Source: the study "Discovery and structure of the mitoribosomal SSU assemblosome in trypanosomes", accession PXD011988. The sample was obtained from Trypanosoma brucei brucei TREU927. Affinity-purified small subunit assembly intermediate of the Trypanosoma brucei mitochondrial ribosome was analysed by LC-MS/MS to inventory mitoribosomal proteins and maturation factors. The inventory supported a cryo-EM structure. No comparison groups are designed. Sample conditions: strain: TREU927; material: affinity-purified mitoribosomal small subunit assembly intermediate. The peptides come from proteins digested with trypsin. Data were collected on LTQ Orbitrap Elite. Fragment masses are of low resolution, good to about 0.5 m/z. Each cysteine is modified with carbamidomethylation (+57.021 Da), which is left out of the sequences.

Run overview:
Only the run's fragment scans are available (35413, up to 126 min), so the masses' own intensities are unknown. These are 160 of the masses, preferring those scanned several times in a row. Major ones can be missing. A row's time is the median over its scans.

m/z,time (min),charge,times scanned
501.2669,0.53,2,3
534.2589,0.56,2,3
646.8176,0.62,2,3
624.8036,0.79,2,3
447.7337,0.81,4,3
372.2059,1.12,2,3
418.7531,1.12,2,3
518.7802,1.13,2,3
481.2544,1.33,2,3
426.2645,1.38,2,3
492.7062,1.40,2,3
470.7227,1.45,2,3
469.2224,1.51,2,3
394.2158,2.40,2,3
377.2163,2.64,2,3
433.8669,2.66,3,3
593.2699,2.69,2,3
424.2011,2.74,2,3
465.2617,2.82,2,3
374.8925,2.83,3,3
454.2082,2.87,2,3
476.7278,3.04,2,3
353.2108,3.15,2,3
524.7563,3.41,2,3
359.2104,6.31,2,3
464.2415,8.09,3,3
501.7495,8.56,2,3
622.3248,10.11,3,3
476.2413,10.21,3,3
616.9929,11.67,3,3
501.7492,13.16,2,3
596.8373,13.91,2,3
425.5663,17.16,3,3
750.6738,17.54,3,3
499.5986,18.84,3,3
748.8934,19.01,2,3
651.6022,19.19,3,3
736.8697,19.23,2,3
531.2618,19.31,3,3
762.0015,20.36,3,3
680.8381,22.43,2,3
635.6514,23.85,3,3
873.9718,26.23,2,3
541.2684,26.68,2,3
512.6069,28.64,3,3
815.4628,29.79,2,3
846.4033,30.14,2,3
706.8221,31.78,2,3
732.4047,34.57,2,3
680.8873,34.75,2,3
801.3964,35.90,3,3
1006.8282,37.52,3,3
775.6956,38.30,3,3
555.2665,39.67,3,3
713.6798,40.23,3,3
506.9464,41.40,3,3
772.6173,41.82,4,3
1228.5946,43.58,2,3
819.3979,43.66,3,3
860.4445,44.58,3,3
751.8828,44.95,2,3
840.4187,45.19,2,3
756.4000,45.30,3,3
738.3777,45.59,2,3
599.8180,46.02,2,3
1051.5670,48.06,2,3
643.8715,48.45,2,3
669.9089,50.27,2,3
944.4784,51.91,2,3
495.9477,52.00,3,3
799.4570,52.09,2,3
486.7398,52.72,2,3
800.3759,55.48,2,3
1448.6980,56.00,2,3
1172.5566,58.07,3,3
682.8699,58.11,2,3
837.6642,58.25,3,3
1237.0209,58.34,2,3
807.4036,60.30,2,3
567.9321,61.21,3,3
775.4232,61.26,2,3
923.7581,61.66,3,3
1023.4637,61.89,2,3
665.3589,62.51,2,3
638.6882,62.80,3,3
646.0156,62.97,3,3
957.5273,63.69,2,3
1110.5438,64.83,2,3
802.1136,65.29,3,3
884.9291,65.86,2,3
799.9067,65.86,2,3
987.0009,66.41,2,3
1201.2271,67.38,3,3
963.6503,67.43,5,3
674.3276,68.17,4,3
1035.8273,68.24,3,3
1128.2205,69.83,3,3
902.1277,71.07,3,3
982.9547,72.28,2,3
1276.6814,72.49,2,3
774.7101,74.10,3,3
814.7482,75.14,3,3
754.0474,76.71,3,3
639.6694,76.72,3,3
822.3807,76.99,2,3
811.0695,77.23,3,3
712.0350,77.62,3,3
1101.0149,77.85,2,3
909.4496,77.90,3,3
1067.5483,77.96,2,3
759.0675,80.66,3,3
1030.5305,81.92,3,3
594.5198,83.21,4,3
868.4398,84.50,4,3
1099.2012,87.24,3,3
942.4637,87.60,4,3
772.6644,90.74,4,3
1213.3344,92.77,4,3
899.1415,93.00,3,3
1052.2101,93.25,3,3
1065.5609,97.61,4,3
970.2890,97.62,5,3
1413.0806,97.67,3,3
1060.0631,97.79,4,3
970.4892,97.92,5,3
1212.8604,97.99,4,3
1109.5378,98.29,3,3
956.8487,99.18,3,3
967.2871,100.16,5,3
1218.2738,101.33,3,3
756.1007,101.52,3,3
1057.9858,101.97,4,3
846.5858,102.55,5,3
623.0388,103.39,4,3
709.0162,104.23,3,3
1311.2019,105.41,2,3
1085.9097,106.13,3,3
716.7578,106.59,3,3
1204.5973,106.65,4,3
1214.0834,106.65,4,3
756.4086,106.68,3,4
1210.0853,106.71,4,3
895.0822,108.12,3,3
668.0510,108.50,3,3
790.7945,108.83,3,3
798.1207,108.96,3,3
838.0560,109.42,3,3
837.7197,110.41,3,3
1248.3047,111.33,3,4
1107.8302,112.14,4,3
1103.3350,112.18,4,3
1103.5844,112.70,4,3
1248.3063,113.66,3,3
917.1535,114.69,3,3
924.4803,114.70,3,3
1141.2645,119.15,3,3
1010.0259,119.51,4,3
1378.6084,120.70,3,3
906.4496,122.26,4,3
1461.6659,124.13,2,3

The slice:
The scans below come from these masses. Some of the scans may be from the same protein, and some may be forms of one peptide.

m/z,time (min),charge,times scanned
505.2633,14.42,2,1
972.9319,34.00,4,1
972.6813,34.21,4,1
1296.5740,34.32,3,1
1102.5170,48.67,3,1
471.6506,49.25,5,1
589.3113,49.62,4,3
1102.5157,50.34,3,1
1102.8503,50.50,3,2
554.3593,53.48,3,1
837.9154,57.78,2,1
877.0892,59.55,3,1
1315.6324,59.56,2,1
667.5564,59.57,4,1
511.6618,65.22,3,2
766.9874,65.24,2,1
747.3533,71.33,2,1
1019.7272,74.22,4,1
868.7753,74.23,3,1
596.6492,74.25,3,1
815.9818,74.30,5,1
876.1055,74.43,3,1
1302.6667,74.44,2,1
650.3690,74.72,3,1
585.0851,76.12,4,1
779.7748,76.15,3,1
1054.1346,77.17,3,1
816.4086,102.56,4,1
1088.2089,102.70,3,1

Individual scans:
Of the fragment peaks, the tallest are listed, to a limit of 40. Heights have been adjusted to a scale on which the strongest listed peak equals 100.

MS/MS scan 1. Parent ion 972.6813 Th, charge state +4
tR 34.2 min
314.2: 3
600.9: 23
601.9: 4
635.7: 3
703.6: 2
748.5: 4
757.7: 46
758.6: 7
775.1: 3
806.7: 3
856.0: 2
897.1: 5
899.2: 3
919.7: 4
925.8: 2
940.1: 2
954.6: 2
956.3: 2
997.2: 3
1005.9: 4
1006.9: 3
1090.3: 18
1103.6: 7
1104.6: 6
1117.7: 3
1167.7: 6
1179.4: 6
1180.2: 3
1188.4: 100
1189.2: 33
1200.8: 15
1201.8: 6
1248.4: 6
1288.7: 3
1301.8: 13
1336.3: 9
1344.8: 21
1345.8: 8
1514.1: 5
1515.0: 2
Ions assigned:
y8: 919.7
y10 +PS: 1103.6
y11 +P: 1200.8
y11²⁺: 600.9
y14 +PES: 1514.1
y14²⁺: 757.7
b18²⁺: 899.2
b22²⁺: 1090.3
b24²⁺ +PV: 1188.4
b27²⁺ +PES: 1344.8
b20-H2O²⁺: 997.2
y11 M+1: 1201.8
y14 M+1: 1515.0
Top hit: NHHSADVCGGDGDGSVCADVPAPVPESPPSNSSEIIEK
Assignment confidence: probable, 90%
From: Uncharacterized protein (Tb06.3D8.320, Q583U2)

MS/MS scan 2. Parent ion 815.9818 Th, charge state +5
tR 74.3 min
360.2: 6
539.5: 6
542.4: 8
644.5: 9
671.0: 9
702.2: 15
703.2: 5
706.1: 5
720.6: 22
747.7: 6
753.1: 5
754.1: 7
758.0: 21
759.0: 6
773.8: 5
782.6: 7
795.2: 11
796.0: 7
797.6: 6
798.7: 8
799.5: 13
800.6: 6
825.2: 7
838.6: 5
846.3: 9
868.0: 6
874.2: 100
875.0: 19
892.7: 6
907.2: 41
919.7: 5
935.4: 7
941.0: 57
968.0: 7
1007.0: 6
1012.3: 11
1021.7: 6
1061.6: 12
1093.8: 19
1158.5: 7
Ions assigned:
y5: 539.5
y8 +GSV: 782.6
y24³⁺: 874.2
y25³⁺ +V: 907.2
y26³⁺ +T: 941.0
b7: 799.5
b10 +PFD: 1158.5
b7 M+1: 800.6
Top hit: YMADCSAPFDVTVFSLMQHPSLNPIEVEDGSVPHSAK
Assignment confidence: probable, 90%
From: Uncharacterized protein (Tb06.3D8.320, Q583U2)

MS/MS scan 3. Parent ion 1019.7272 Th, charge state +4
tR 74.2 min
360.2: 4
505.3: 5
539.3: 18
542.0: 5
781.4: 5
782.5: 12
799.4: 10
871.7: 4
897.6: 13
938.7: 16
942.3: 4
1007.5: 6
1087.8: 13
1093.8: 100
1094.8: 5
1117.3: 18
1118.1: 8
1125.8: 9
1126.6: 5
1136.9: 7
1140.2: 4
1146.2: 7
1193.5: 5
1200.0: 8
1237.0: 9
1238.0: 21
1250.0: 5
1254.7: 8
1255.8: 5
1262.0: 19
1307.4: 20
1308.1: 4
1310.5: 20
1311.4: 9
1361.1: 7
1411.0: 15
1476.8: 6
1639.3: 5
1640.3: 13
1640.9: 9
Same neutral mass as scan 2, in a different charge state and at about the same time. Shared peaks include that scan's b7, y5 and y8.
Ions assigned:
y5: 539.3
y8 +GSV: 782.5
y9 +D: 897.6
y11 +VE: 1125.8
y12 +E: 1254.7
y18²⁺: 938.7
y21²⁺ +MQH: 1136.9
y23²⁺ +SL: 1237.0
y24²⁺ +F: 1310.5
y31³⁺: 1117.3
y32³⁺ +S: 1146.2
y34³⁺ +DC: 1238.0
b7: 799.4
b22²⁺: 1250.0
b7-H2O: 781.4
y11 M+1: 1126.6
y12 M+1: 1255.8
Top hit: YMADCSAPFDVTVFSLMQHPSLNPIEVEDGSVPHSAK
Assignment confidence: probable, 90%
From: Uncharacterized protein (Tb06.3D8.320, Q583U2)

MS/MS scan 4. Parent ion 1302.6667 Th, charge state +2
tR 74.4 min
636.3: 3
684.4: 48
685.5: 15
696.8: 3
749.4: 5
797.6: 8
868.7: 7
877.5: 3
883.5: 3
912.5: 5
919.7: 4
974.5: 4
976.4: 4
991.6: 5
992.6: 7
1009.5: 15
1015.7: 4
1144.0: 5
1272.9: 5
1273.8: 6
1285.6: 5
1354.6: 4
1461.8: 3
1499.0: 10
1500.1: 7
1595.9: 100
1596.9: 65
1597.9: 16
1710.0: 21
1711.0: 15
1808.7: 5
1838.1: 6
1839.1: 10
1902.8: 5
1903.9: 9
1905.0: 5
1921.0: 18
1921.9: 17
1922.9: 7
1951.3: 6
Ions assigned:
y6: 684.4
y7 +L: 797.6
y8 +A: 868.7
y9 +F: 1015.7
y11 +EQ: 1272.9
y13 +PE: 1499.0
y14 +P: 1595.9
y15 +N: 1710.0
y16 +Q: 1838.1
y16²⁺: 919.7
y17²⁺ +L: 976.4
b9: 1009.5
b13: 1461.8
b17: 1921.0
b6-H2O: 636.3
b7-H2O: 749.4
b8-H2O: 877.5
b9-H2O: 991.6
b9-NH3: 992.6
b17-NH3: 1903.9
y6 M+1: 685.5
y13 M+1: 1500.1
y14 M+1: 1596.9
y15 M+1: 1711.0
b17-NH3 M+1: 1905.0
b17 M+1: 1921.9
Top hit: SCTFASLQNPPEEQFALPSVLLR
Assignment confidence: probable, 90%
From: Uncharacterized protein (Tb06.3D8.320, Q583U2)

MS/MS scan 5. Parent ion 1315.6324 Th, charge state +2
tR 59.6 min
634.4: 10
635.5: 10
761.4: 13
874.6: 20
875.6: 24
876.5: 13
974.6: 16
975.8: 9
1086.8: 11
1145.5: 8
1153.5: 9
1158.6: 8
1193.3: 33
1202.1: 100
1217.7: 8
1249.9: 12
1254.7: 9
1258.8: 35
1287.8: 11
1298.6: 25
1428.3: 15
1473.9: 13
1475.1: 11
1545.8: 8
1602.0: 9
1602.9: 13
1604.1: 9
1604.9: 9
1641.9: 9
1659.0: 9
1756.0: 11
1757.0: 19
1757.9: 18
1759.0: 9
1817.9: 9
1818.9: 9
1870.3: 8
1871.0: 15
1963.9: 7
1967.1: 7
Ions assigned:
y6: 761.4
y7 +L: 874.6
y9 +LV: 1086.8
y13: 1602.0
y15 +SE: 1817.9
b15: 1756.0
y15 M+1: 1818.9
Top hit: DLPHTTFSEEEQELVLQCVAQR with an M+1 precursor
Assignment confidence: uncertain, 50%
From: Uncharacterized protein (Tb06.3D8.320, Q583U2), if the peptide is right

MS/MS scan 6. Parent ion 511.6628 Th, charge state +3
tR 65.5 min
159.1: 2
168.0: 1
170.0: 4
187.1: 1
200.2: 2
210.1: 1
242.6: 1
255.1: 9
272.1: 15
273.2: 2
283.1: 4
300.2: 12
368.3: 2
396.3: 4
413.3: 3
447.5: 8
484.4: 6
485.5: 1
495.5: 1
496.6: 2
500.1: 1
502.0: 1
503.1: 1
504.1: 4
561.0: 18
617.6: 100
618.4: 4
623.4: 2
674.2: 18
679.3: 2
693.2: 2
Ions assigned:
y4: 484.4
y8²⁺: 447.5
y9²⁺ +L: 504.1
y10²⁺ +N: 561.0
y11²⁺ +L: 617.6
y12²⁺ +L: 674.2
b2 +WL: 300.2
b3 +L: 413.3
b5-NH3: 623.4
a2: 272.1
y4 M+1: 485.5
Top hit: WLLNLPALKPLVR
Assignment confidence: secure, 99%
From: Uncharacterized protein (Tb06.3D8.320, Q583U2)

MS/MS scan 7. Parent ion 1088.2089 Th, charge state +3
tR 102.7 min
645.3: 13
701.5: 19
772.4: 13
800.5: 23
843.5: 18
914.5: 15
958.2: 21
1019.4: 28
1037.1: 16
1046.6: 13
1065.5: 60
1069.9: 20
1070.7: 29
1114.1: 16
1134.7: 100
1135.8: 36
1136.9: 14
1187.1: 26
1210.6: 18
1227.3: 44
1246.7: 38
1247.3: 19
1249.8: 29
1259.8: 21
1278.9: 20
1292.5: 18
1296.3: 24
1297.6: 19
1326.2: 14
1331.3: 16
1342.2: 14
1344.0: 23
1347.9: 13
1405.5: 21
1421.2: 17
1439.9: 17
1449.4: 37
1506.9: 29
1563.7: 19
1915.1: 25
Ions assigned:
y10: 1134.7
y11 +D: 1249.8
y25²⁺: 1331.3
y29²⁺: 1563.7
b7: 772.4
b8 +A: 843.5
b9 +A: 914.5
b14²⁺: 701.5
b20²⁺: 1065.5
y10 M+1: 1135.8
Top hit: HDDSFAVAATLVSSLVREDDPSELLMAFAR
Assignment confidence: probable, 90%
From: Uncharacterized protein (Tb06.3D8.320, Q583U2)

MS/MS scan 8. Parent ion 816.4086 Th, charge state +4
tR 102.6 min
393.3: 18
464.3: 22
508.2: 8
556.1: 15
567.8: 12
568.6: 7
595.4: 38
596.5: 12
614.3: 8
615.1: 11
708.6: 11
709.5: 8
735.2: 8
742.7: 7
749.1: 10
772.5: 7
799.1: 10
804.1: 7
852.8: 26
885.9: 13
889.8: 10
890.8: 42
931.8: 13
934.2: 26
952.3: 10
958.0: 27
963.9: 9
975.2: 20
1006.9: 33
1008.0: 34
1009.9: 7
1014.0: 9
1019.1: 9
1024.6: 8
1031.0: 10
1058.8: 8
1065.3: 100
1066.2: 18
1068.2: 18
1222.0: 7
Ions assigned:
y3 +FAR: 393.3
y4 +A: 464.3
y5 +M: 595.4
y6 +L: 708.6
y10²⁺: 567.8
y16²⁺: 931.8
y17²⁺ +S: 975.2
y19²⁺ +VS: 1068.2
b7: 772.5
b10²⁺ +AAT: 508.2
b12²⁺ +LV: 614.3
b17²⁺: 885.9
b19²⁺ +ED: 1008.0
b20²⁺ +D: 1065.3
b23²⁺ +PSE: 1222.0
b24³⁺ +L: 852.8
b26³⁺ +LM: 934.2
b28³⁺ +AF: 1006.9
b15-H2O²⁺: 749.1
y5 M+1: 596.5
Top hit: HDDSFAVAATLVSSLVREDDPSELLMAFAR
Assignment confidence: secure, 99%
From: Uncharacterized protein (Tb06.3D8.320, Q583U2)

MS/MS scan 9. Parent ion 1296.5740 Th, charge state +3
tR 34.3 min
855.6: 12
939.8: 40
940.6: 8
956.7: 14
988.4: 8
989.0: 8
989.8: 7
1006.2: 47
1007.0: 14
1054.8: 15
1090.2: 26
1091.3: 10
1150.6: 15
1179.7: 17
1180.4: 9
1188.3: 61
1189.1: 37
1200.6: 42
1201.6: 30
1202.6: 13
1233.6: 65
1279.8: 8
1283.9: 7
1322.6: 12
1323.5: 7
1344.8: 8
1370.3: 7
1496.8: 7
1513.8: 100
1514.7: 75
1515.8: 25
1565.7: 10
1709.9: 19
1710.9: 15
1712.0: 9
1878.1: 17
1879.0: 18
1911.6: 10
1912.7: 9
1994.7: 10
The same neutral mass as scan 1, in a different charge state and at about the same time. Shared peaks include that scan's b22²⁺, b24²⁺, b27²⁺, y11 and y14.
Ions assigned:
y11: 1200.6
y14 +PES: 1513.8
y16 +PV: 1709.9
y16²⁺: 855.6
y18 +PA: 1878.1
y18²⁺: 939.8
y19²⁺ +V: 989.0
y25²⁺: 1283.9
b11: 1150.6
b13 +GD: 1322.6
b16 +GSV: 1565.7
b19 +CAD: 1911.6
b19²⁺: 956.7
b20²⁺ +V: 1006.2
b21²⁺ +P: 1054.8
b22²⁺ +A: 1090.2
b24²⁺ +PV: 1188.3
b27²⁺ +PES: 1344.8
y9-H2O: 988.4
y14-NH3: 1496.8
y11 M+1: 1201.6
b13 M+1: 1323.5
y14 M+1: 1514.7
y16 M+1: 1710.9
y18 M+1: 1879.0
b19 M+1: 1912.7
Top hit: NHHSADVCGGDGDGSVCADVPAPVPESPPSNSSEIIEK
Assignment confidence: probable, 90%
From: Uncharacterized protein (Tb06.3D8.320, Q583U2)

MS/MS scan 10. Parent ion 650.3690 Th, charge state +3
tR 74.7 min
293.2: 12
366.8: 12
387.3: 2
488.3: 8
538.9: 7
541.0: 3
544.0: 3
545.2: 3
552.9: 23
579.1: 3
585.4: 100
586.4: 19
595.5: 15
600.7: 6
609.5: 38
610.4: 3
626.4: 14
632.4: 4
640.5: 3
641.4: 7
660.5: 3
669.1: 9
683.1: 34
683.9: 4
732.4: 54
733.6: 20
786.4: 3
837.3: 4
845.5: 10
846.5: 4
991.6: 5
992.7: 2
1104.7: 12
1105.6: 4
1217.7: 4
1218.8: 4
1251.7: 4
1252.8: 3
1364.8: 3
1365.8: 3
Ions assigned:
y3 +VLR: 387.3
y4 +T: 488.3
y5 +P: 585.4
y5²⁺: 293.2
y6 +F: 732.4
y7 +L: 845.5
y10 +LFL: 1218.8
y13²⁺ +EHS: 786.4
b8: 991.6
b9 +L: 1104.7
b9²⁺: 552.9
b10 +L: 1217.7
b10²⁺: 609.5
b11 +F: 1364.8
b11²⁺: 683.1
b5-H2O: 626.4
b9-H2O²⁺: 544.0
y5 M+1: 586.4
y6 M+1: 733.6
y7 M+1: 846.5
b8 M+1: 992.7
b11 M+1: 1365.8
Top hit: YITEHSLFLLFPTVLR
Assignment confidence: secure, 99%
From: Uncharacterized protein (Tb06.3D8.320, Q583U2)

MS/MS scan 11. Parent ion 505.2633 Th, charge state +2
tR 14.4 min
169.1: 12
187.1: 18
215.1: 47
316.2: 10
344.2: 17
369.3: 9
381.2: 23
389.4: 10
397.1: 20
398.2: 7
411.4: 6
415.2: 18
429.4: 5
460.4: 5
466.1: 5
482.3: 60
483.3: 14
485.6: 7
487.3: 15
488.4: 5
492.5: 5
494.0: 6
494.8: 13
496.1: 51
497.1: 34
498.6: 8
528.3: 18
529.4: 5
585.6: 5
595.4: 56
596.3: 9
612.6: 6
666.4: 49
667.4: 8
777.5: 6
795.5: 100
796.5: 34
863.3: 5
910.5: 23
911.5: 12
Ions assigned:
y3 +YAK: 381.2
y4 +T: 482.3
y5 +L: 595.4
y6 +A: 666.4
y7 +E: 795.5
y8 +D: 910.5
b2 +VD: 215.1
b3 +E: 344.2
b4 +A: 415.2
b5 +L: 528.3
b8 +TYA: 863.3
y7-H2O: 777.5
y7-H2O²⁺: 389.4
b4-H2O: 397.1
a2: 187.1
a3: 316.2
p-H2O²⁺: 496.1
y4 M+1: 483.3
b5 M+1: 529.4
y5 M+1: 596.3
y6 M+1: 667.4
y7 M+1: 796.5
y8 M+1: 911.5
Top hit: VDEALTYAK
Assignment confidence: secure, 99%
From: Uncharacterized protein (Tb06.3D8.320, Q583U2)

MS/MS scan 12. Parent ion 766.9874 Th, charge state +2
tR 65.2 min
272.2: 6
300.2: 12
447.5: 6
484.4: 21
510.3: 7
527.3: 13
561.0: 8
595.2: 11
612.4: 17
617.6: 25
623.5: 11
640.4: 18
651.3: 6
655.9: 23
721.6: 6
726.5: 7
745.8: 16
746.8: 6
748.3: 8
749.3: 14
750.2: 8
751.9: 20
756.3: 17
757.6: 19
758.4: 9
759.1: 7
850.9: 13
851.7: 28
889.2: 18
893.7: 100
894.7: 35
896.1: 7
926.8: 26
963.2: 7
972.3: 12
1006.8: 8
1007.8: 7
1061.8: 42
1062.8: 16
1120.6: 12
Same neutral mass as scan 6, in a different charge state and at about the same time. Shared peaks include that scan's b2, y4, y8²⁺, y10²⁺ and y11²⁺.
Ions assigned:
y4: 484.4
y5 +K: 612.4
y8 +PAL: 893.7
y8²⁺: 447.5
y9 +L: 1006.8
y10 +N: 1120.6
y10²⁺: 561.0
y11²⁺ +L: 617.6
b2 +WL: 300.2
b4 +LN: 527.3
b5 +L: 640.4
b4-NH3: 510.3
b5-NH3: 623.5
a2: 272.2
y8 M+1: 894.7
Top hit: WLLNLPALKPLVR
Assignment confidence: secure, 99%
From: Uncharacterized protein (Tb06.3D8.320, Q583U2)

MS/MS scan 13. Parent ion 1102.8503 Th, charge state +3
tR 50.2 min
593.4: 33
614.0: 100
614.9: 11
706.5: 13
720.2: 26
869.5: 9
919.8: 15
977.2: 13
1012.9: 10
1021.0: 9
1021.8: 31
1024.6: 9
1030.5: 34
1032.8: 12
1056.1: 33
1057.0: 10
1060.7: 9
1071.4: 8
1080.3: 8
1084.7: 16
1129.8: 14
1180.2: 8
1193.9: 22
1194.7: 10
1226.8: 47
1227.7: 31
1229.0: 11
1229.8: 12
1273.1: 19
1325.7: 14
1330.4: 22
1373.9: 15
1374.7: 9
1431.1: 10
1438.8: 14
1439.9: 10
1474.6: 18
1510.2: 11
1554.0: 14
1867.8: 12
Ions assigned:
y5: 593.4
y6 +L: 706.5
y7 +Y: 869.5
y8 +Y: 1032.8
y10 +PP: 1226.8
y10²⁺: 614.0
y12 +PD: 1438.8
y12²⁺: 720.2
y16²⁺: 919.8
y17²⁺ +N[Deamidated]: 977.2
y18²⁺ +A: 1012.9
y19²⁺ +S: 1056.1
y22²⁺ +GAF: 1193.9
y24²⁺ +SA: 1273.1
y25²⁺ +D: 1330.4
y26²⁺ +S: 1373.9
y27²⁺ +N: 1431.1
y29²⁺ +AS: 1510.2
b20: 1867.8
b12-H2O: 1030.5
b23-H2O²⁺: 1080.3
a15: 1325.7
y9 or y20²⁺: 1129.8
y28²⁺ or b29²⁺: 1474.6
y10 M+1: 1227.7
y12 M+1: 1439.9
Top hit: ISSASNSDSAGAFSAN[Deamidated]GTQLPDPPYYLPHSPR with an M+1 precursor
Assignment confidence: probable, 85%
From: Uncharacterized protein (Tb06.3D8.320, Q583U2)

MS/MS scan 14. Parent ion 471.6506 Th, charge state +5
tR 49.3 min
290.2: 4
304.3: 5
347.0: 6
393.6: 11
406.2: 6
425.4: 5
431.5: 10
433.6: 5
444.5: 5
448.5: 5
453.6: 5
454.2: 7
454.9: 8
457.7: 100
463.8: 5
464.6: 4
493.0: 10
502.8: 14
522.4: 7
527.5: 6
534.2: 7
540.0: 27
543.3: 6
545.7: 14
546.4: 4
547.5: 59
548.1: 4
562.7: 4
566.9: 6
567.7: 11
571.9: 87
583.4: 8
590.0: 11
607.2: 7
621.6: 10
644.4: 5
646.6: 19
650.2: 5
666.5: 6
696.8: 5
Ions assigned:
y8²⁺: 493.0
y10²⁺ +GH: 590.0
y10³⁺: 393.6
y11²⁺ +I: 646.6
y11³⁺: 431.5
y13³⁺ +TI: 502.8
y14³⁺ +E: 545.7
y15³⁺ +L: 583.4
b13³⁺: 457.7
Top hit: APTHEALETIIGHLPYHDALR
Assignment confidence: probable, 90%
From: Uncharacterized protein (Tb06.3D8.320, Q583U2)

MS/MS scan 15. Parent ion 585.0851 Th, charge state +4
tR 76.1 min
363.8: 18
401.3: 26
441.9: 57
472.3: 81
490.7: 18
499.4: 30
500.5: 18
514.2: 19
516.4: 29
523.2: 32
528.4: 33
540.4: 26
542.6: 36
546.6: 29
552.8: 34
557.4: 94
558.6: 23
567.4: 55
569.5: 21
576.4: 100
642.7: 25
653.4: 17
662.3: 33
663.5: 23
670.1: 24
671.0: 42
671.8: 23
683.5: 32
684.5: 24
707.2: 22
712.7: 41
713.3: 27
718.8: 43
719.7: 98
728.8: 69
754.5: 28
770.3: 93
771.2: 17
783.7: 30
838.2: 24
Ions assigned:
y3 +LLR: 401.3
y8²⁺: 514.2
y11²⁺ +TVG: 642.7
y12²⁺ +G: 671.0
y13²⁺ +D: 728.8
y15³⁺ +AQ: 552.8
y19³⁺: 718.8
b6: 683.5
b7 +A: 754.5
b9²⁺ +QD: 499.4
b16²⁺: 838.2
b11-H2O²⁺: 569.5
Top hit: ALTHFLAQDGTVGHLLYVLLR
Assignment confidence: probable, 90%
From: Uncharacterized protein (Tb06.3D8.320, Q583U2)

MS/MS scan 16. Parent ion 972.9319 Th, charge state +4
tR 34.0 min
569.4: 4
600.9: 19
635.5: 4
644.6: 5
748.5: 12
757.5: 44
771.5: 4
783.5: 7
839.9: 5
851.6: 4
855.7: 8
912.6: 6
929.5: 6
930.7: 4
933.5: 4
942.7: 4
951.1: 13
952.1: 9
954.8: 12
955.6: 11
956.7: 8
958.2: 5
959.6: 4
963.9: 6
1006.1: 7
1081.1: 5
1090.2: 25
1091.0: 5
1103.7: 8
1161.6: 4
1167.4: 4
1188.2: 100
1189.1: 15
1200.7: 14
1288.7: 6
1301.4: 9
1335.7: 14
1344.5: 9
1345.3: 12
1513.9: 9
Ions assigned:
y10: 1103.7
y11 +P: 1200.7
y11²⁺: 600.9
y14 +PES: 1513.9
y14²⁺: 757.5
y16²⁺ +PV: 855.7
b16²⁺: 783.5
b20²⁺: 1006.1
b22²⁺ +PA: 1090.2
b24²⁺ +PV: 1188.2
b26²⁺ +PE: 1301.4
b27²⁺ +S: 1344.5
b27-H2O²⁺: 1335.7
Top hit: NHHSADVCGGDGDGSVCADVPAPVPESPPSNSSEIIEK with an M+1 precursor
Assignment confidence: uncertain, 50%
Close rivals: N[Deamidated]HHSADVCGGDGDGSVCADVPAPVPESPPSNSSEIIEK, outside chance, 5%
From: Uncharacterized protein (Tb06.3D8.320, Q583U2), if the peptide is right

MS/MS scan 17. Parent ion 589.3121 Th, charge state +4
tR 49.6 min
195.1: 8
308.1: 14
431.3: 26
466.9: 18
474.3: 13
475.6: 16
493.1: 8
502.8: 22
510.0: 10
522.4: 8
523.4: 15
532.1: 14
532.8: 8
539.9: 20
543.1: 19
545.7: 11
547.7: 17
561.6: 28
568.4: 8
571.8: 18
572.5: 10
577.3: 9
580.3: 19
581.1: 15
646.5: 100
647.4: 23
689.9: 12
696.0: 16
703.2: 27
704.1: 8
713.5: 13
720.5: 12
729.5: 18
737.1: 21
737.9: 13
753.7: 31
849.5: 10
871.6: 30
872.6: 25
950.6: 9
The same neutral mass as scan 14, in a different charge state and at about the same time. Shared peaks include scan 14's y8²⁺, y11²⁺ and y13³⁺.
Ions assigned:
y4: 474.3
y7 +PYH: 871.6
y8²⁺ +L: 493.1
y9²⁺ +H: 561.6
y11²⁺ +IG: 646.5
y12²⁺ +I: 703.2
y13²⁺ +T: 753.7
y13³⁺: 502.8
y18³⁺: 696.0
b7: 720.5
b8 +E: 849.5
b9 +T: 950.6
b10-H2O²⁺: 523.4
b19³⁺ or y18-H2O³⁺: 689.9
Top hit: APTHEALETIIGHLPYHDALR
Assignment confidence: secure, 99%
From: Uncharacterized protein (Tb06.3D8.320, Q583U2)

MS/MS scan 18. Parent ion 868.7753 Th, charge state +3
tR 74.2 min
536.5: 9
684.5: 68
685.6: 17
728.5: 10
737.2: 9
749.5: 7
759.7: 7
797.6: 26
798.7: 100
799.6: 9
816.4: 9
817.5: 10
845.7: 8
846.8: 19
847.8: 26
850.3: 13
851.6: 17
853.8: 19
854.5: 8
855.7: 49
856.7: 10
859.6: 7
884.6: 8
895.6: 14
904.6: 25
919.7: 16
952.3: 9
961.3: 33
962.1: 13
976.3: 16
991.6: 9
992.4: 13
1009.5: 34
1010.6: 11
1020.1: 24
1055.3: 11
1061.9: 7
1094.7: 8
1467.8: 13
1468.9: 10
Same neutral mass as scan 4, at another charge and at about the same time. Shared peaks include scan 4's y6, y7, y16²⁺ and y17²⁺.
Ions assigned:
y6: 684.5
y7 +L: 797.6
y14²⁺: 798.7
y15²⁺ +N: 855.7
y16²⁺ +Q: 919.7
y17²⁺ +L: 976.3
y18²⁺ +S: 1020.1
y19²⁺ +A: 1055.3
b16²⁺: 904.6
b17²⁺ +L: 961.3
y8-NH3: 851.6
b7-H2O: 749.5
b9-H2O: 991.6
b9-NH3: 992.4
b17-H2O²⁺: 952.3
b8 or b16-H2O²⁺: 895.6
b9 or b18²⁺: 1009.5
y6 M+1: 685.6
Top hit: SCTFASLQNPPEEQFALPSVLLR
Assignment confidence: probable, 90%
From: Uncharacterized protein (Tb06.3D8.320, Q583U2)

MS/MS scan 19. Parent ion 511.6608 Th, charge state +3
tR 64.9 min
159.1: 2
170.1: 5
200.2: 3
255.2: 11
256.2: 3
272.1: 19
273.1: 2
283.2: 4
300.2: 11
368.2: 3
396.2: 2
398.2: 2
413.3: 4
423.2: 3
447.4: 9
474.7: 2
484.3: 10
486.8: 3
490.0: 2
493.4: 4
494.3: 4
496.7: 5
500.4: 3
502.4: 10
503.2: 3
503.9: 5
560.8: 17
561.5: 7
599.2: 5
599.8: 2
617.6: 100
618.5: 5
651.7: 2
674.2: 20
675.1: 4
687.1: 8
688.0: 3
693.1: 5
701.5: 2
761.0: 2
Same neutral mass as scan 12, in a different charge state and at about the same time. Shared peaks include that scan's b2, y4, y8²⁺, y10²⁺ and y11²⁺.
Ions assigned:
y4: 484.3
y8²⁺: 447.4
y9²⁺ +L: 503.9
y10²⁺ +N: 560.8
y11²⁺ +L: 617.6
y12²⁺ +L: 674.2
b2 +WL: 300.2
b3 +L: 413.3
a2: 272.1
Top hit: WLLNLPALKPLVR
Assignment confidence: secure, 99%
From: Uncharacterized protein (Tb06.3D8.320, Q583U2)

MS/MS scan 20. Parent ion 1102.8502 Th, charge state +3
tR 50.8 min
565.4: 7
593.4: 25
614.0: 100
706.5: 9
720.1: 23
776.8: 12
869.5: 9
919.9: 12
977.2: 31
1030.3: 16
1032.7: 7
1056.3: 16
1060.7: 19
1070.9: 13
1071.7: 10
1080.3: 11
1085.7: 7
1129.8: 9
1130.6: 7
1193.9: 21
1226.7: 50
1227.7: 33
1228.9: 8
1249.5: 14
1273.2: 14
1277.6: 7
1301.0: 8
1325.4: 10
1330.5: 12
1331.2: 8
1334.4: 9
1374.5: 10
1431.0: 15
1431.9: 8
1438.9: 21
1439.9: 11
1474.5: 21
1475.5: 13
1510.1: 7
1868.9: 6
Ions assigned:
y5: 593.4
y6 +L: 706.5
y7 +Y: 869.5
y8 +Y: 1032.7
y9²⁺ +P: 565.4
y10 +P: 1226.7
y10²⁺: 614.0
y12 +PD: 1438.9
y12²⁺: 720.1
y13²⁺ +L: 776.8
y16²⁺ +GTQ: 919.9
y17²⁺ +N[Deamidated]: 977.2
y19²⁺ +SA: 1056.3
y22²⁺ +GAF: 1193.9
y25²⁺ +DSA: 1330.5
y27²⁺ +NS: 1431.0
y29²⁺ +AS: 1510.1
b26²⁺: 1301.0
b23-H2O²⁺: 1080.3
y9 or y20²⁺: 1129.8
y28²⁺ or b29²⁺: 1474.5
y10 M+1: 1227.7
y12 M+1: 1439.9
Top hit: ISSASNSDSAGAFSAN[Deamidated]GTQLPDPPYYLPHSPR with an M+1 precursor
Assignment confidence: favoured, 80%
Close rivals: ISSASNSDSAGAFSANGTQ[Deamidated]LPDPPYYLPHSPR with an M+1 precursor, outside chance, 5%
From: Uncharacterized protein (Tb06.3D8.320, Q583U2)

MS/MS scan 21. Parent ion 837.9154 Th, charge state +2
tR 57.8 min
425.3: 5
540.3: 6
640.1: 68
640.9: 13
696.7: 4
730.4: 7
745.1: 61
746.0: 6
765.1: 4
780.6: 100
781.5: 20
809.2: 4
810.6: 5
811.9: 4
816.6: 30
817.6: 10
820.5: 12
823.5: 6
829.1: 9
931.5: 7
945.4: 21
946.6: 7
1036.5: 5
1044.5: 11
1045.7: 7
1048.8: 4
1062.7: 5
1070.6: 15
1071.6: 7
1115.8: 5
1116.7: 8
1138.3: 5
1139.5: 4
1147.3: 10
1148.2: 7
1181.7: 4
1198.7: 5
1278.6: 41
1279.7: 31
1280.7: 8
Ions assigned:
y3 +FMK: 425.3
y4 +D: 540.3
y7 +IYE: 945.4
y8 +V: 1044.5
y9 +H: 1181.7
y10 +P: 1278.6
y10²⁺: 640.1
y12²⁺ +PL: 745.1
y13²⁺ +A: 780.6
b7: 730.4
p-H2O²⁺: 829.1
y8 M+1: 1045.7
y10 M+1: 1279.7
Top hit: DAPLPHVIYEDFMK
Assignment confidence: secure, 99%
From: Uncharacterized protein (Tb06.3D8.320, Q583U2)

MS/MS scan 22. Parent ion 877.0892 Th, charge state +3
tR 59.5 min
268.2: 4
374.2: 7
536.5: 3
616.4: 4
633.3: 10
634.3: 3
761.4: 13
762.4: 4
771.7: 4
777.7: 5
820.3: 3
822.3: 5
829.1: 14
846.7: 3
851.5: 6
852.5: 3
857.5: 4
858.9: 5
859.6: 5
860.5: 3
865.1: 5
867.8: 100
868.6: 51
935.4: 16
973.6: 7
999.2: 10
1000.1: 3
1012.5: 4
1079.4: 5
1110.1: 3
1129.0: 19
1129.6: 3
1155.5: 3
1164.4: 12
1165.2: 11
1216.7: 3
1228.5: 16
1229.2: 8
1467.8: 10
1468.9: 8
Ions assigned:
y3 +AQR: 374.2
y5 +CV: 633.3
y6 +Q: 761.4
y8 +VL: 973.6
b14²⁺: 829.1
b16²⁺ +VL: 935.4
b17²⁺ +Q: 999.2
b19²⁺ +CV: 1129.0
b20²⁺ +A: 1164.4
b21²⁺ +Q: 1228.5
y5-NH3: 616.4
a10: 1129.6
y5 M+1: 634.3
y6 M+1: 762.4
Top hit: DLPHTTFSEEEQELVLQCVAQR
Assignment confidence: probable, 90%
From: Uncharacterized protein (Tb06.3D8.320, Q583U2)

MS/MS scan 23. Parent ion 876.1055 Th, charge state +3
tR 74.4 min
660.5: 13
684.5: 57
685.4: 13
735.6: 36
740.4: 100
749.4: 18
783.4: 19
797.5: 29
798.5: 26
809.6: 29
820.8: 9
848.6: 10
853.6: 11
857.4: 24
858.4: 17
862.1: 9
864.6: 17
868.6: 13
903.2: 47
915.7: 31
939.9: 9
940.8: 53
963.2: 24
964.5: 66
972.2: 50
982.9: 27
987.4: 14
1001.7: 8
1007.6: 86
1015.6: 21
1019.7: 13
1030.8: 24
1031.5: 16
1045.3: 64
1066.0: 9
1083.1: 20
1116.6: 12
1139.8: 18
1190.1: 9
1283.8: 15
Ions assigned:
y6: 684.5
y7 +L: 797.5
y8 +A: 868.6
y9 +F: 1015.6
y14²⁺: 809.6
y17²⁺ +LQN: 987.4
y18²⁺ +S: 1030.8
y19²⁺ +A: 1066.0
y20²⁺ +F: 1139.8
y21²⁺ +T: 1190.1
b16²⁺: 915.7
b17²⁺ +L: 972.2
b7-H2O: 749.4
b17-H2O²⁺: 963.2
y6 M+1: 685.4
Top hit: SCTFASLQNPPEEQFALPSVLLR plus a sodium ion in place of a proton (+21.982 Da), site not determined
Assignment confidence: uncertain, 40%
From: Uncharacterized protein (Tb06.3D8.320, Q583U2), if the peptide is right

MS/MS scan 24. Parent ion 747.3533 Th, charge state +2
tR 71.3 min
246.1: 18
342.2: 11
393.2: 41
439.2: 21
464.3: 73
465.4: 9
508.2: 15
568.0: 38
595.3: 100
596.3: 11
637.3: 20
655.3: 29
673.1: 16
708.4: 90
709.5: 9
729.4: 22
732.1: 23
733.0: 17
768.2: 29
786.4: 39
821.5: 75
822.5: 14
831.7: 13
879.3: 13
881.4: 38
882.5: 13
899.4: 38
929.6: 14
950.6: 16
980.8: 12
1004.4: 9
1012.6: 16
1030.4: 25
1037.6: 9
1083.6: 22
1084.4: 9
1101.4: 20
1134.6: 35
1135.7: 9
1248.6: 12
Against scan 8, this peptide measures about 1768.91 Da lighter. Shared peaks include that scan's y3, y4, y5, y6 and y10²⁺.
Ions assigned:
y2 +AR: 246.1
y3 +F: 393.2
y4 +A: 464.3
y5 +M: 595.3
y6 +L: 708.4
y7 +L: 821.5
y8 +E: 950.6
y9 +S: 1037.6
y10 +P: 1134.6
y10²⁺: 568.0
b6: 673.1
b7 +L: 786.4
b8 +L: 899.4
b9 +M: 1030.4
b10 +A: 1101.4
b11 +F: 1248.6
b3-H2O: 342.2
b4-H2O: 439.2
b6-H2O: 655.3
b8-H2O: 881.4
b10-H2O: 1083.6
y4 M+1: 465.4
y5 M+1: 596.3
y6 M+1: 709.5
y7 M+1: 822.5
b8-H2O M+1: 882.5
b10-H2O M+1: 1084.4
y10 M+1: 1135.7
Top hit: EDDPSELLMAFAR
Assignment confidence: secure, 99%
From: Uncharacterized protein (Tb06.3D8.320, Q583U2)

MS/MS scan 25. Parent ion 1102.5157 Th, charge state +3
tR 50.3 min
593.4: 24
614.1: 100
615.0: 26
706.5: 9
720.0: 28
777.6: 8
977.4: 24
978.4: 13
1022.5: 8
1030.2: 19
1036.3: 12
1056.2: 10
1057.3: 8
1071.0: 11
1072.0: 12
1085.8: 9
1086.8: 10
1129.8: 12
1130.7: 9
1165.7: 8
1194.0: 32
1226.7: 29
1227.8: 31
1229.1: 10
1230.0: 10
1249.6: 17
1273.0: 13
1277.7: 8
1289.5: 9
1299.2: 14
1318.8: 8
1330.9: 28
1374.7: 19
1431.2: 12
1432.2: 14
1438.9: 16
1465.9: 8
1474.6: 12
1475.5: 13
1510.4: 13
Ions assigned:
y5: 593.4
y6 +L: 706.5
y10: 1226.7
y10²⁺: 614.1
y12 +PD: 1438.9
y12²⁺: 720.0
y19²⁺: 1056.2
y22²⁺ +GAF: 1194.0
y23²⁺ +A: 1229.1
y24²⁺ +S: 1273.0
b11 or y17²⁺: 977.4
y20²⁺ or y9: 1129.8
y28²⁺ or b29²⁺: 1474.6
Top hit: ISSASNSDSAGAFSAN[Deamidated]GTQLPDPPYYLPHSPR
Assignment confidence: favoured, 80%
Close rivals: ISSASNSDSAGAFSANGTQ[Deamidated]LPDPPYYLPHSPR, outside chance, 5%
From: Uncharacterized protein (Tb06.3D8.320, Q583U2)

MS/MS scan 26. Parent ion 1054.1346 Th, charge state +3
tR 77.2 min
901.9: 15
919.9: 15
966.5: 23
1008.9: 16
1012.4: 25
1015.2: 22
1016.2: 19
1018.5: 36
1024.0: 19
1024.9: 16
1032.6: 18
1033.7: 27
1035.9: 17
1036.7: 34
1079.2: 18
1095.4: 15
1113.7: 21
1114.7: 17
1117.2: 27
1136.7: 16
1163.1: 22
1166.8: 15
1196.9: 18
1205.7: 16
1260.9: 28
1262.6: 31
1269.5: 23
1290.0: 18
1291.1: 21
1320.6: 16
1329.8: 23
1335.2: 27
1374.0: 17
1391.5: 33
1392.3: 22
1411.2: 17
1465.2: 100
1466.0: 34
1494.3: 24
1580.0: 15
Ions assigned:
y8: 1012.4
y9 +T: 1113.7
b17²⁺: 1024.0
b21²⁺: 1269.5
b23²⁺ +ML: 1391.5
b17-H2O²⁺: 1015.2
y10 or b21-NH3²⁺: 1260.9
y9 M+1: 1114.7
Top hit: TLLCMAAYHCTLDADYFTTCQMLFGR with an M+1 precursor
Assignment confidence: uncertain, 60%
From: Uncharacterized protein (Tb06.3D8.320, Q583U2), if the peptide is right

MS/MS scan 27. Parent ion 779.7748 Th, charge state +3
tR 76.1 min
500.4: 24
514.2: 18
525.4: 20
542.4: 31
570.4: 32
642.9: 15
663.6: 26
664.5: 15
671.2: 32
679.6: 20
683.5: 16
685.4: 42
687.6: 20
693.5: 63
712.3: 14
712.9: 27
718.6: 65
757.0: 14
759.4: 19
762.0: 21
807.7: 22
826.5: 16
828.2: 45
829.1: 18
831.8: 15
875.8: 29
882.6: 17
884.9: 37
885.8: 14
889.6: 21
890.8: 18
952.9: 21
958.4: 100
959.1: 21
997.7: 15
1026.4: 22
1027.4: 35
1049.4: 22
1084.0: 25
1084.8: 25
The same neutral mass as scan 15, in a different charge state and at about the same time. Shared peaks include scan 15's b6, y11²⁺, y12²⁺ and y19³⁺.
Ions assigned:
y4: 500.4
y5 +Y: 663.6
y7 +LL: 889.6
y11²⁺: 642.9
y12²⁺ +G: 671.2
y15²⁺ +AQD: 828.2
y16²⁺ +L: 884.9
y17²⁺ +F: 958.4
y19³⁺ +TH: 718.6
b5: 570.4
b6 +L: 683.5
b8 +AQ: 882.6
b9 +D: 997.7
y6-NH3: 759.4
y9²⁺ or a5: 542.4
Top hit: ALTHFLAQDGTVGHLLYVLLR
Assignment confidence: secure, 99%
From: Uncharacterized protein (Tb06.3D8.320, Q583U2)

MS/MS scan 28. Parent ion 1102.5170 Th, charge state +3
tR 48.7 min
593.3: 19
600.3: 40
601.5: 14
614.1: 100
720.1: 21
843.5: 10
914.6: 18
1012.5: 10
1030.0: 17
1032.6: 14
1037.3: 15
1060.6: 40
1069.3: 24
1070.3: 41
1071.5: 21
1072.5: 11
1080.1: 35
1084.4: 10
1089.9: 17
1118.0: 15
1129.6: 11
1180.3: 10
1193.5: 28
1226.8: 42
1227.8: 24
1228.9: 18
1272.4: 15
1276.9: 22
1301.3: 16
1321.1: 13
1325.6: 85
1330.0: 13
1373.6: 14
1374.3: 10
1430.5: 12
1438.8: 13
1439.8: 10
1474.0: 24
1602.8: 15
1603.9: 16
Ions assigned:
y5: 593.3
y8 +YYL: 1032.6
y10 +PP: 1226.8
y10²⁺: 614.1
y12 +PD: 1438.8
y12²⁺: 720.1
y18²⁺: 1012.5
y22²⁺: 1193.5
y24²⁺ +SA: 1272.4
y25²⁺ +D: 1330.0
y26²⁺ +S: 1373.6
y27²⁺ +N: 1430.5
b23-H2O²⁺: 1080.1
a15: 1325.6
y9 or y20²⁺: 1129.6
y28²⁺ or b29²⁺: 1474.0
y10 M+1: 1227.8
y12 M+1: 1439.8
Top hit: ISSASNSDSAGAFSAN[Deamidated]GTQLPDPPYYLPHSPR
Assignment confidence: favoured, 80%
Close rivals: ISSASNSDSAGAFSANGTQ[Deamidated]LPDPPYYLPHSPR, outside chance, 10%
From: Uncharacterized protein (Tb06.3D8.320, Q583U2)

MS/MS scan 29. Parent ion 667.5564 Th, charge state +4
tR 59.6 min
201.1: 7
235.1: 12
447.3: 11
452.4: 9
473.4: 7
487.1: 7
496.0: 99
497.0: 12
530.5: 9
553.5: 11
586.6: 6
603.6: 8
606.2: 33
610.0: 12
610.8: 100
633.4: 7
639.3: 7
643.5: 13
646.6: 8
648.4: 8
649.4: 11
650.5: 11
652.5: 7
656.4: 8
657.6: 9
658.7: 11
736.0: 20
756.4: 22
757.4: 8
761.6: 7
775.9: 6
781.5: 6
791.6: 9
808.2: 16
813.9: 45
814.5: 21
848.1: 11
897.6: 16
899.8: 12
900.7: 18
Ions assigned:
y4: 473.4
y5 +C: 633.4
y6 +Q: 761.6
y8²⁺ +VL: 487.1
y19³⁺: 781.5
y20³⁺ +P: 813.9
b13²⁺: 791.6
b14²⁺ +L: 848.1
b15²⁺ +V: 897.6
a2: 201.1
Top hit: DLPHTTFSEEEQELVLQCVAQR, carrying a calcium ion in place of two protons (+37.947 Da) at an undetermined site
Assignment confidence: uncertain, 40%
From: Uncharacterized protein (Tb06.3D8.320, Q583U2), if the peptide is right

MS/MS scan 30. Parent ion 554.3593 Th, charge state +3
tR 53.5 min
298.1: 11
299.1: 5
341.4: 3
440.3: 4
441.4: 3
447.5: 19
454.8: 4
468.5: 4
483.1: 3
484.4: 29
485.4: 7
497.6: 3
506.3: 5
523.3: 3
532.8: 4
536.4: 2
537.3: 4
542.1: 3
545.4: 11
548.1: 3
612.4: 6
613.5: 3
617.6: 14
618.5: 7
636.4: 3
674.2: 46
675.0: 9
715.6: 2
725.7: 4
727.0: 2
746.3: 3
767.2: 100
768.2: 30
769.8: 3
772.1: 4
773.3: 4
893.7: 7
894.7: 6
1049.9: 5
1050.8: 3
Compared with scan 6, this peptide measures about 128.09 Da heavier. The peaks in common include that scan's y4, y8²⁺, y11²⁺ and y12²⁺.
Ions assigned:
y4: 484.4
y5 +K: 612.4
y6 +L: 725.7
y8 +PA: 893.7
y8²⁺: 447.5
y11²⁺ +LNL: 617.6
y12²⁺ +L: 674.2
y13²⁺ +W: 767.2
b9: 1049.9
b2-NH3: 298.1
y4 M+1: 485.4
y5 M+1: 613.5
b9 M+1: 1050.8
Top hit: KWLLNLPALKPLVR
Assignment confidence: secure, 99%
From: Uncharacterized protein (Tb06.3D8.320, Q583U2)

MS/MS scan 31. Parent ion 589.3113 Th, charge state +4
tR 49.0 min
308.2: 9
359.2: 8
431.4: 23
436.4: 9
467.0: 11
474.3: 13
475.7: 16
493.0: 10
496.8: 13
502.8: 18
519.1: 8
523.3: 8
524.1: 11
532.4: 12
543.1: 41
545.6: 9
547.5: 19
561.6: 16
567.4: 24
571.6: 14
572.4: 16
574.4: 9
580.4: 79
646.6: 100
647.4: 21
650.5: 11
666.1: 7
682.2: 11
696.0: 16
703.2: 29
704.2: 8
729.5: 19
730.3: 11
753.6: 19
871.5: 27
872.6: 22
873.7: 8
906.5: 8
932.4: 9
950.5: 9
Same neutral mass as scan 14, in a different charge state and at about the same time. The peaks in common include scan 14's y8²⁺, y11²⁺, y11³⁺ and y13³⁺.
Ions assigned:
y3 +ALR: 359.2
y4 +D: 474.3
y7 +PYH: 871.5
y7²⁺: 436.4
y8²⁺ +L: 493.0
y9²⁺ +H: 561.6
y11²⁺ +IG: 646.6
y11³⁺: 431.4
y12²⁺ +I: 703.2
y13²⁺ +T: 753.6
y13³⁺: 502.8
y18³⁺: 696.0
y19³⁺ +T: 729.5
b9: 950.5
b9²⁺: 475.7
b10²⁺ +I: 532.4
b18³⁺: 666.1
Top hit: APTHEALETIIGHLPYHDALR
Assignment confidence: secure, 99%
From: Uncharacterized protein (Tb06.3D8.320, Q583U2)

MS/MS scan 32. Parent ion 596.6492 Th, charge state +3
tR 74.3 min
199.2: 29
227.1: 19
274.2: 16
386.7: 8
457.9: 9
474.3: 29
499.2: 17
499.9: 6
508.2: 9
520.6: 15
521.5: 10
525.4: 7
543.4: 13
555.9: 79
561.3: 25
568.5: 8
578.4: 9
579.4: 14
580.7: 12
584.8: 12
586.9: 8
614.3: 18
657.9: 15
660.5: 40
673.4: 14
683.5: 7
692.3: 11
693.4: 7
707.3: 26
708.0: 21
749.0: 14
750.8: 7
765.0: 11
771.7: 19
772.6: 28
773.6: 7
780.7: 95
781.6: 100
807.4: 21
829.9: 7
Against scan 8, this peptide measures about 1474.68 Da lighter. Recurring here: that scan's b7, b10²⁺ and b12²⁺.
Ions assigned:
y2 +VR: 274.2
y4 +SL: 474.3
y5 +S: 561.3
y6 +V: 660.5
b6: 673.4
b7 +V: 772.6
b7²⁺: 386.7
b9²⁺ +AA: 457.9
b10²⁺ +T: 508.2
b12²⁺ +LV: 614.3
b13²⁺ +S: 657.9
b16²⁺ +SLV: 807.4
y5-H2O: 543.4
b11-H2O²⁺: 555.9
b15-H2O²⁺: 749.0
Top hit: HDDSFAVAATLVSSLVR
Assignment confidence: secure, 99%
From: Uncharacterized protein (Tb06.3D8.320, Q583U2)

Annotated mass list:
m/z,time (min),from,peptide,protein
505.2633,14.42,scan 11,VDEALTYAK,Tb06.3D8.320
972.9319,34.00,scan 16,NHHSADVCGGDGDGSVCADVPAPVPESPPSNSSEIIEK with an M+1 precursor (uncertain),"Tb06.3D8.320, if the peptide is right"
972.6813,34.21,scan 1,NHHSADVCGGDGDGSVCADVPAPVPESPPSNSSEIIEK,Tb06.3D8.320
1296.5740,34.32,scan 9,NHHSADVCGGDGDGSVCADVPAPVPESPPSNSSEIIEK,Tb06.3D8.320
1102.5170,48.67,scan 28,ISSASNSDSAGAFSAN[Deamidated]GTQLPDPPYYLPHSPR (site uncertain),Tb06.3D8.320
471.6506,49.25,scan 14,APTHEALETIIGHLPYHDALR,Tb06.3D8.320
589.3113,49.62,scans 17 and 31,APTHEALETIIGHLPYHDALR,Tb06.3D8.320
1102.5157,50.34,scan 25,ISSASNSDSAGAFSAN[Deamidated]GTQLPDPPYYLPHSPR (site uncertain),Tb06.3D8.320
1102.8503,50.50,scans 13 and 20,ISSASNSDSAGAFSAN[Deamidated]GTQLPDPPYYLPHSPR with an M+1 precursor,Tb06.3D8.320
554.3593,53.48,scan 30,KWLLNLPALKPLVR,Tb06.3D8.320
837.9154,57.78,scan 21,DAPLPHVIYEDFMK,Tb06.3D8.320
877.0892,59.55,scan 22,DLPHTTFSEEEQELVLQCVAQR,Tb06.3D8.320
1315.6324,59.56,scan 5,DLPHTTFSEEEQELVLQCVAQR with an M+1 precursor (uncertain),"Tb06.3D8.320, if the peptide is right"
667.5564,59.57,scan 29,"DLPHTTFSEEEQELVLQCVAQR plus a calcium ion in place of two protons (+37.947 Da), site not determined (only a guess)","Tb06.3D8.320, if the peptide is right"
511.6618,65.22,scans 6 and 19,WLLNLPALKPLVR,Tb06.3D8.320
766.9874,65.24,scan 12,WLLNLPALKPLVR,Tb06.3D8.320
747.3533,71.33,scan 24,EDDPSELLMAFAR,Tb06.3D8.320
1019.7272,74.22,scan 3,YMADCSAPFDVTVFSLMQHPSLNPIEVEDGSVPHSAK,Tb06.3D8.320
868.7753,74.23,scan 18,SCTFASLQNPPEEQFALPSVLLR,Tb06.3D8.320
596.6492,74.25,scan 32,HDDSFAVAATLVSSLVR,Tb06.3D8.320
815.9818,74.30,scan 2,YMADCSAPFDVTVFSLMQHPSLNPIEVEDGSVPHSAK,Tb06.3D8.320
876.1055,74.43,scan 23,SCTFASLQNPPEEQFALPSVLLR with a sodium ion in place of a proton (+21.982 Da) (unlocalised) (only a guess),"Tb06.3D8.320, if the peptide is right"
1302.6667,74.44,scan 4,SCTFASLQNPPEEQFALPSVLLR,Tb06.3D8.320
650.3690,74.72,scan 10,YITEHSLFLLFPTVLR,Tb06.3D8.320
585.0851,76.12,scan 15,ALTHFLAQDGTVGHLLYVLLR,Tb06.3D8.320
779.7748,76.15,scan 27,ALTHFLAQDGTVGHLLYVLLR,Tb06.3D8.320
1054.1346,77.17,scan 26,TLLCMAAYHCTLDADYFTTCQMLFGR with an M+1 precursor (uncertain),"Tb06.3D8.320, if the peptide is right"
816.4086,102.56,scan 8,HDDSFAVAATLVSSLVREDDPSELLMAFAR,Tb06.3D8.320
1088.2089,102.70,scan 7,HDDSFAVAATLVSSLVREDDPSELLMAFAR,Tb06.3D8.320

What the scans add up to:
- Scans 1, 2, 3, 4, 6, 7, 8, 9, 10, 11, 12, 13, 14, 15, 17, 18, 19, 20, 21, 22, 24, 25, 27, 28, 30, 31 and 32: 15 peptides of Uncharacterized protein (Tb06.3D8.320, Q583U2). These scans cover residues 18-49, 61-74, 88-124, 127-163, 214-259, 339-359, 371-392, 395-424 and 428-465 of its 579 residues. Scans 5, 16, 23, 26 and 29 may belong here too.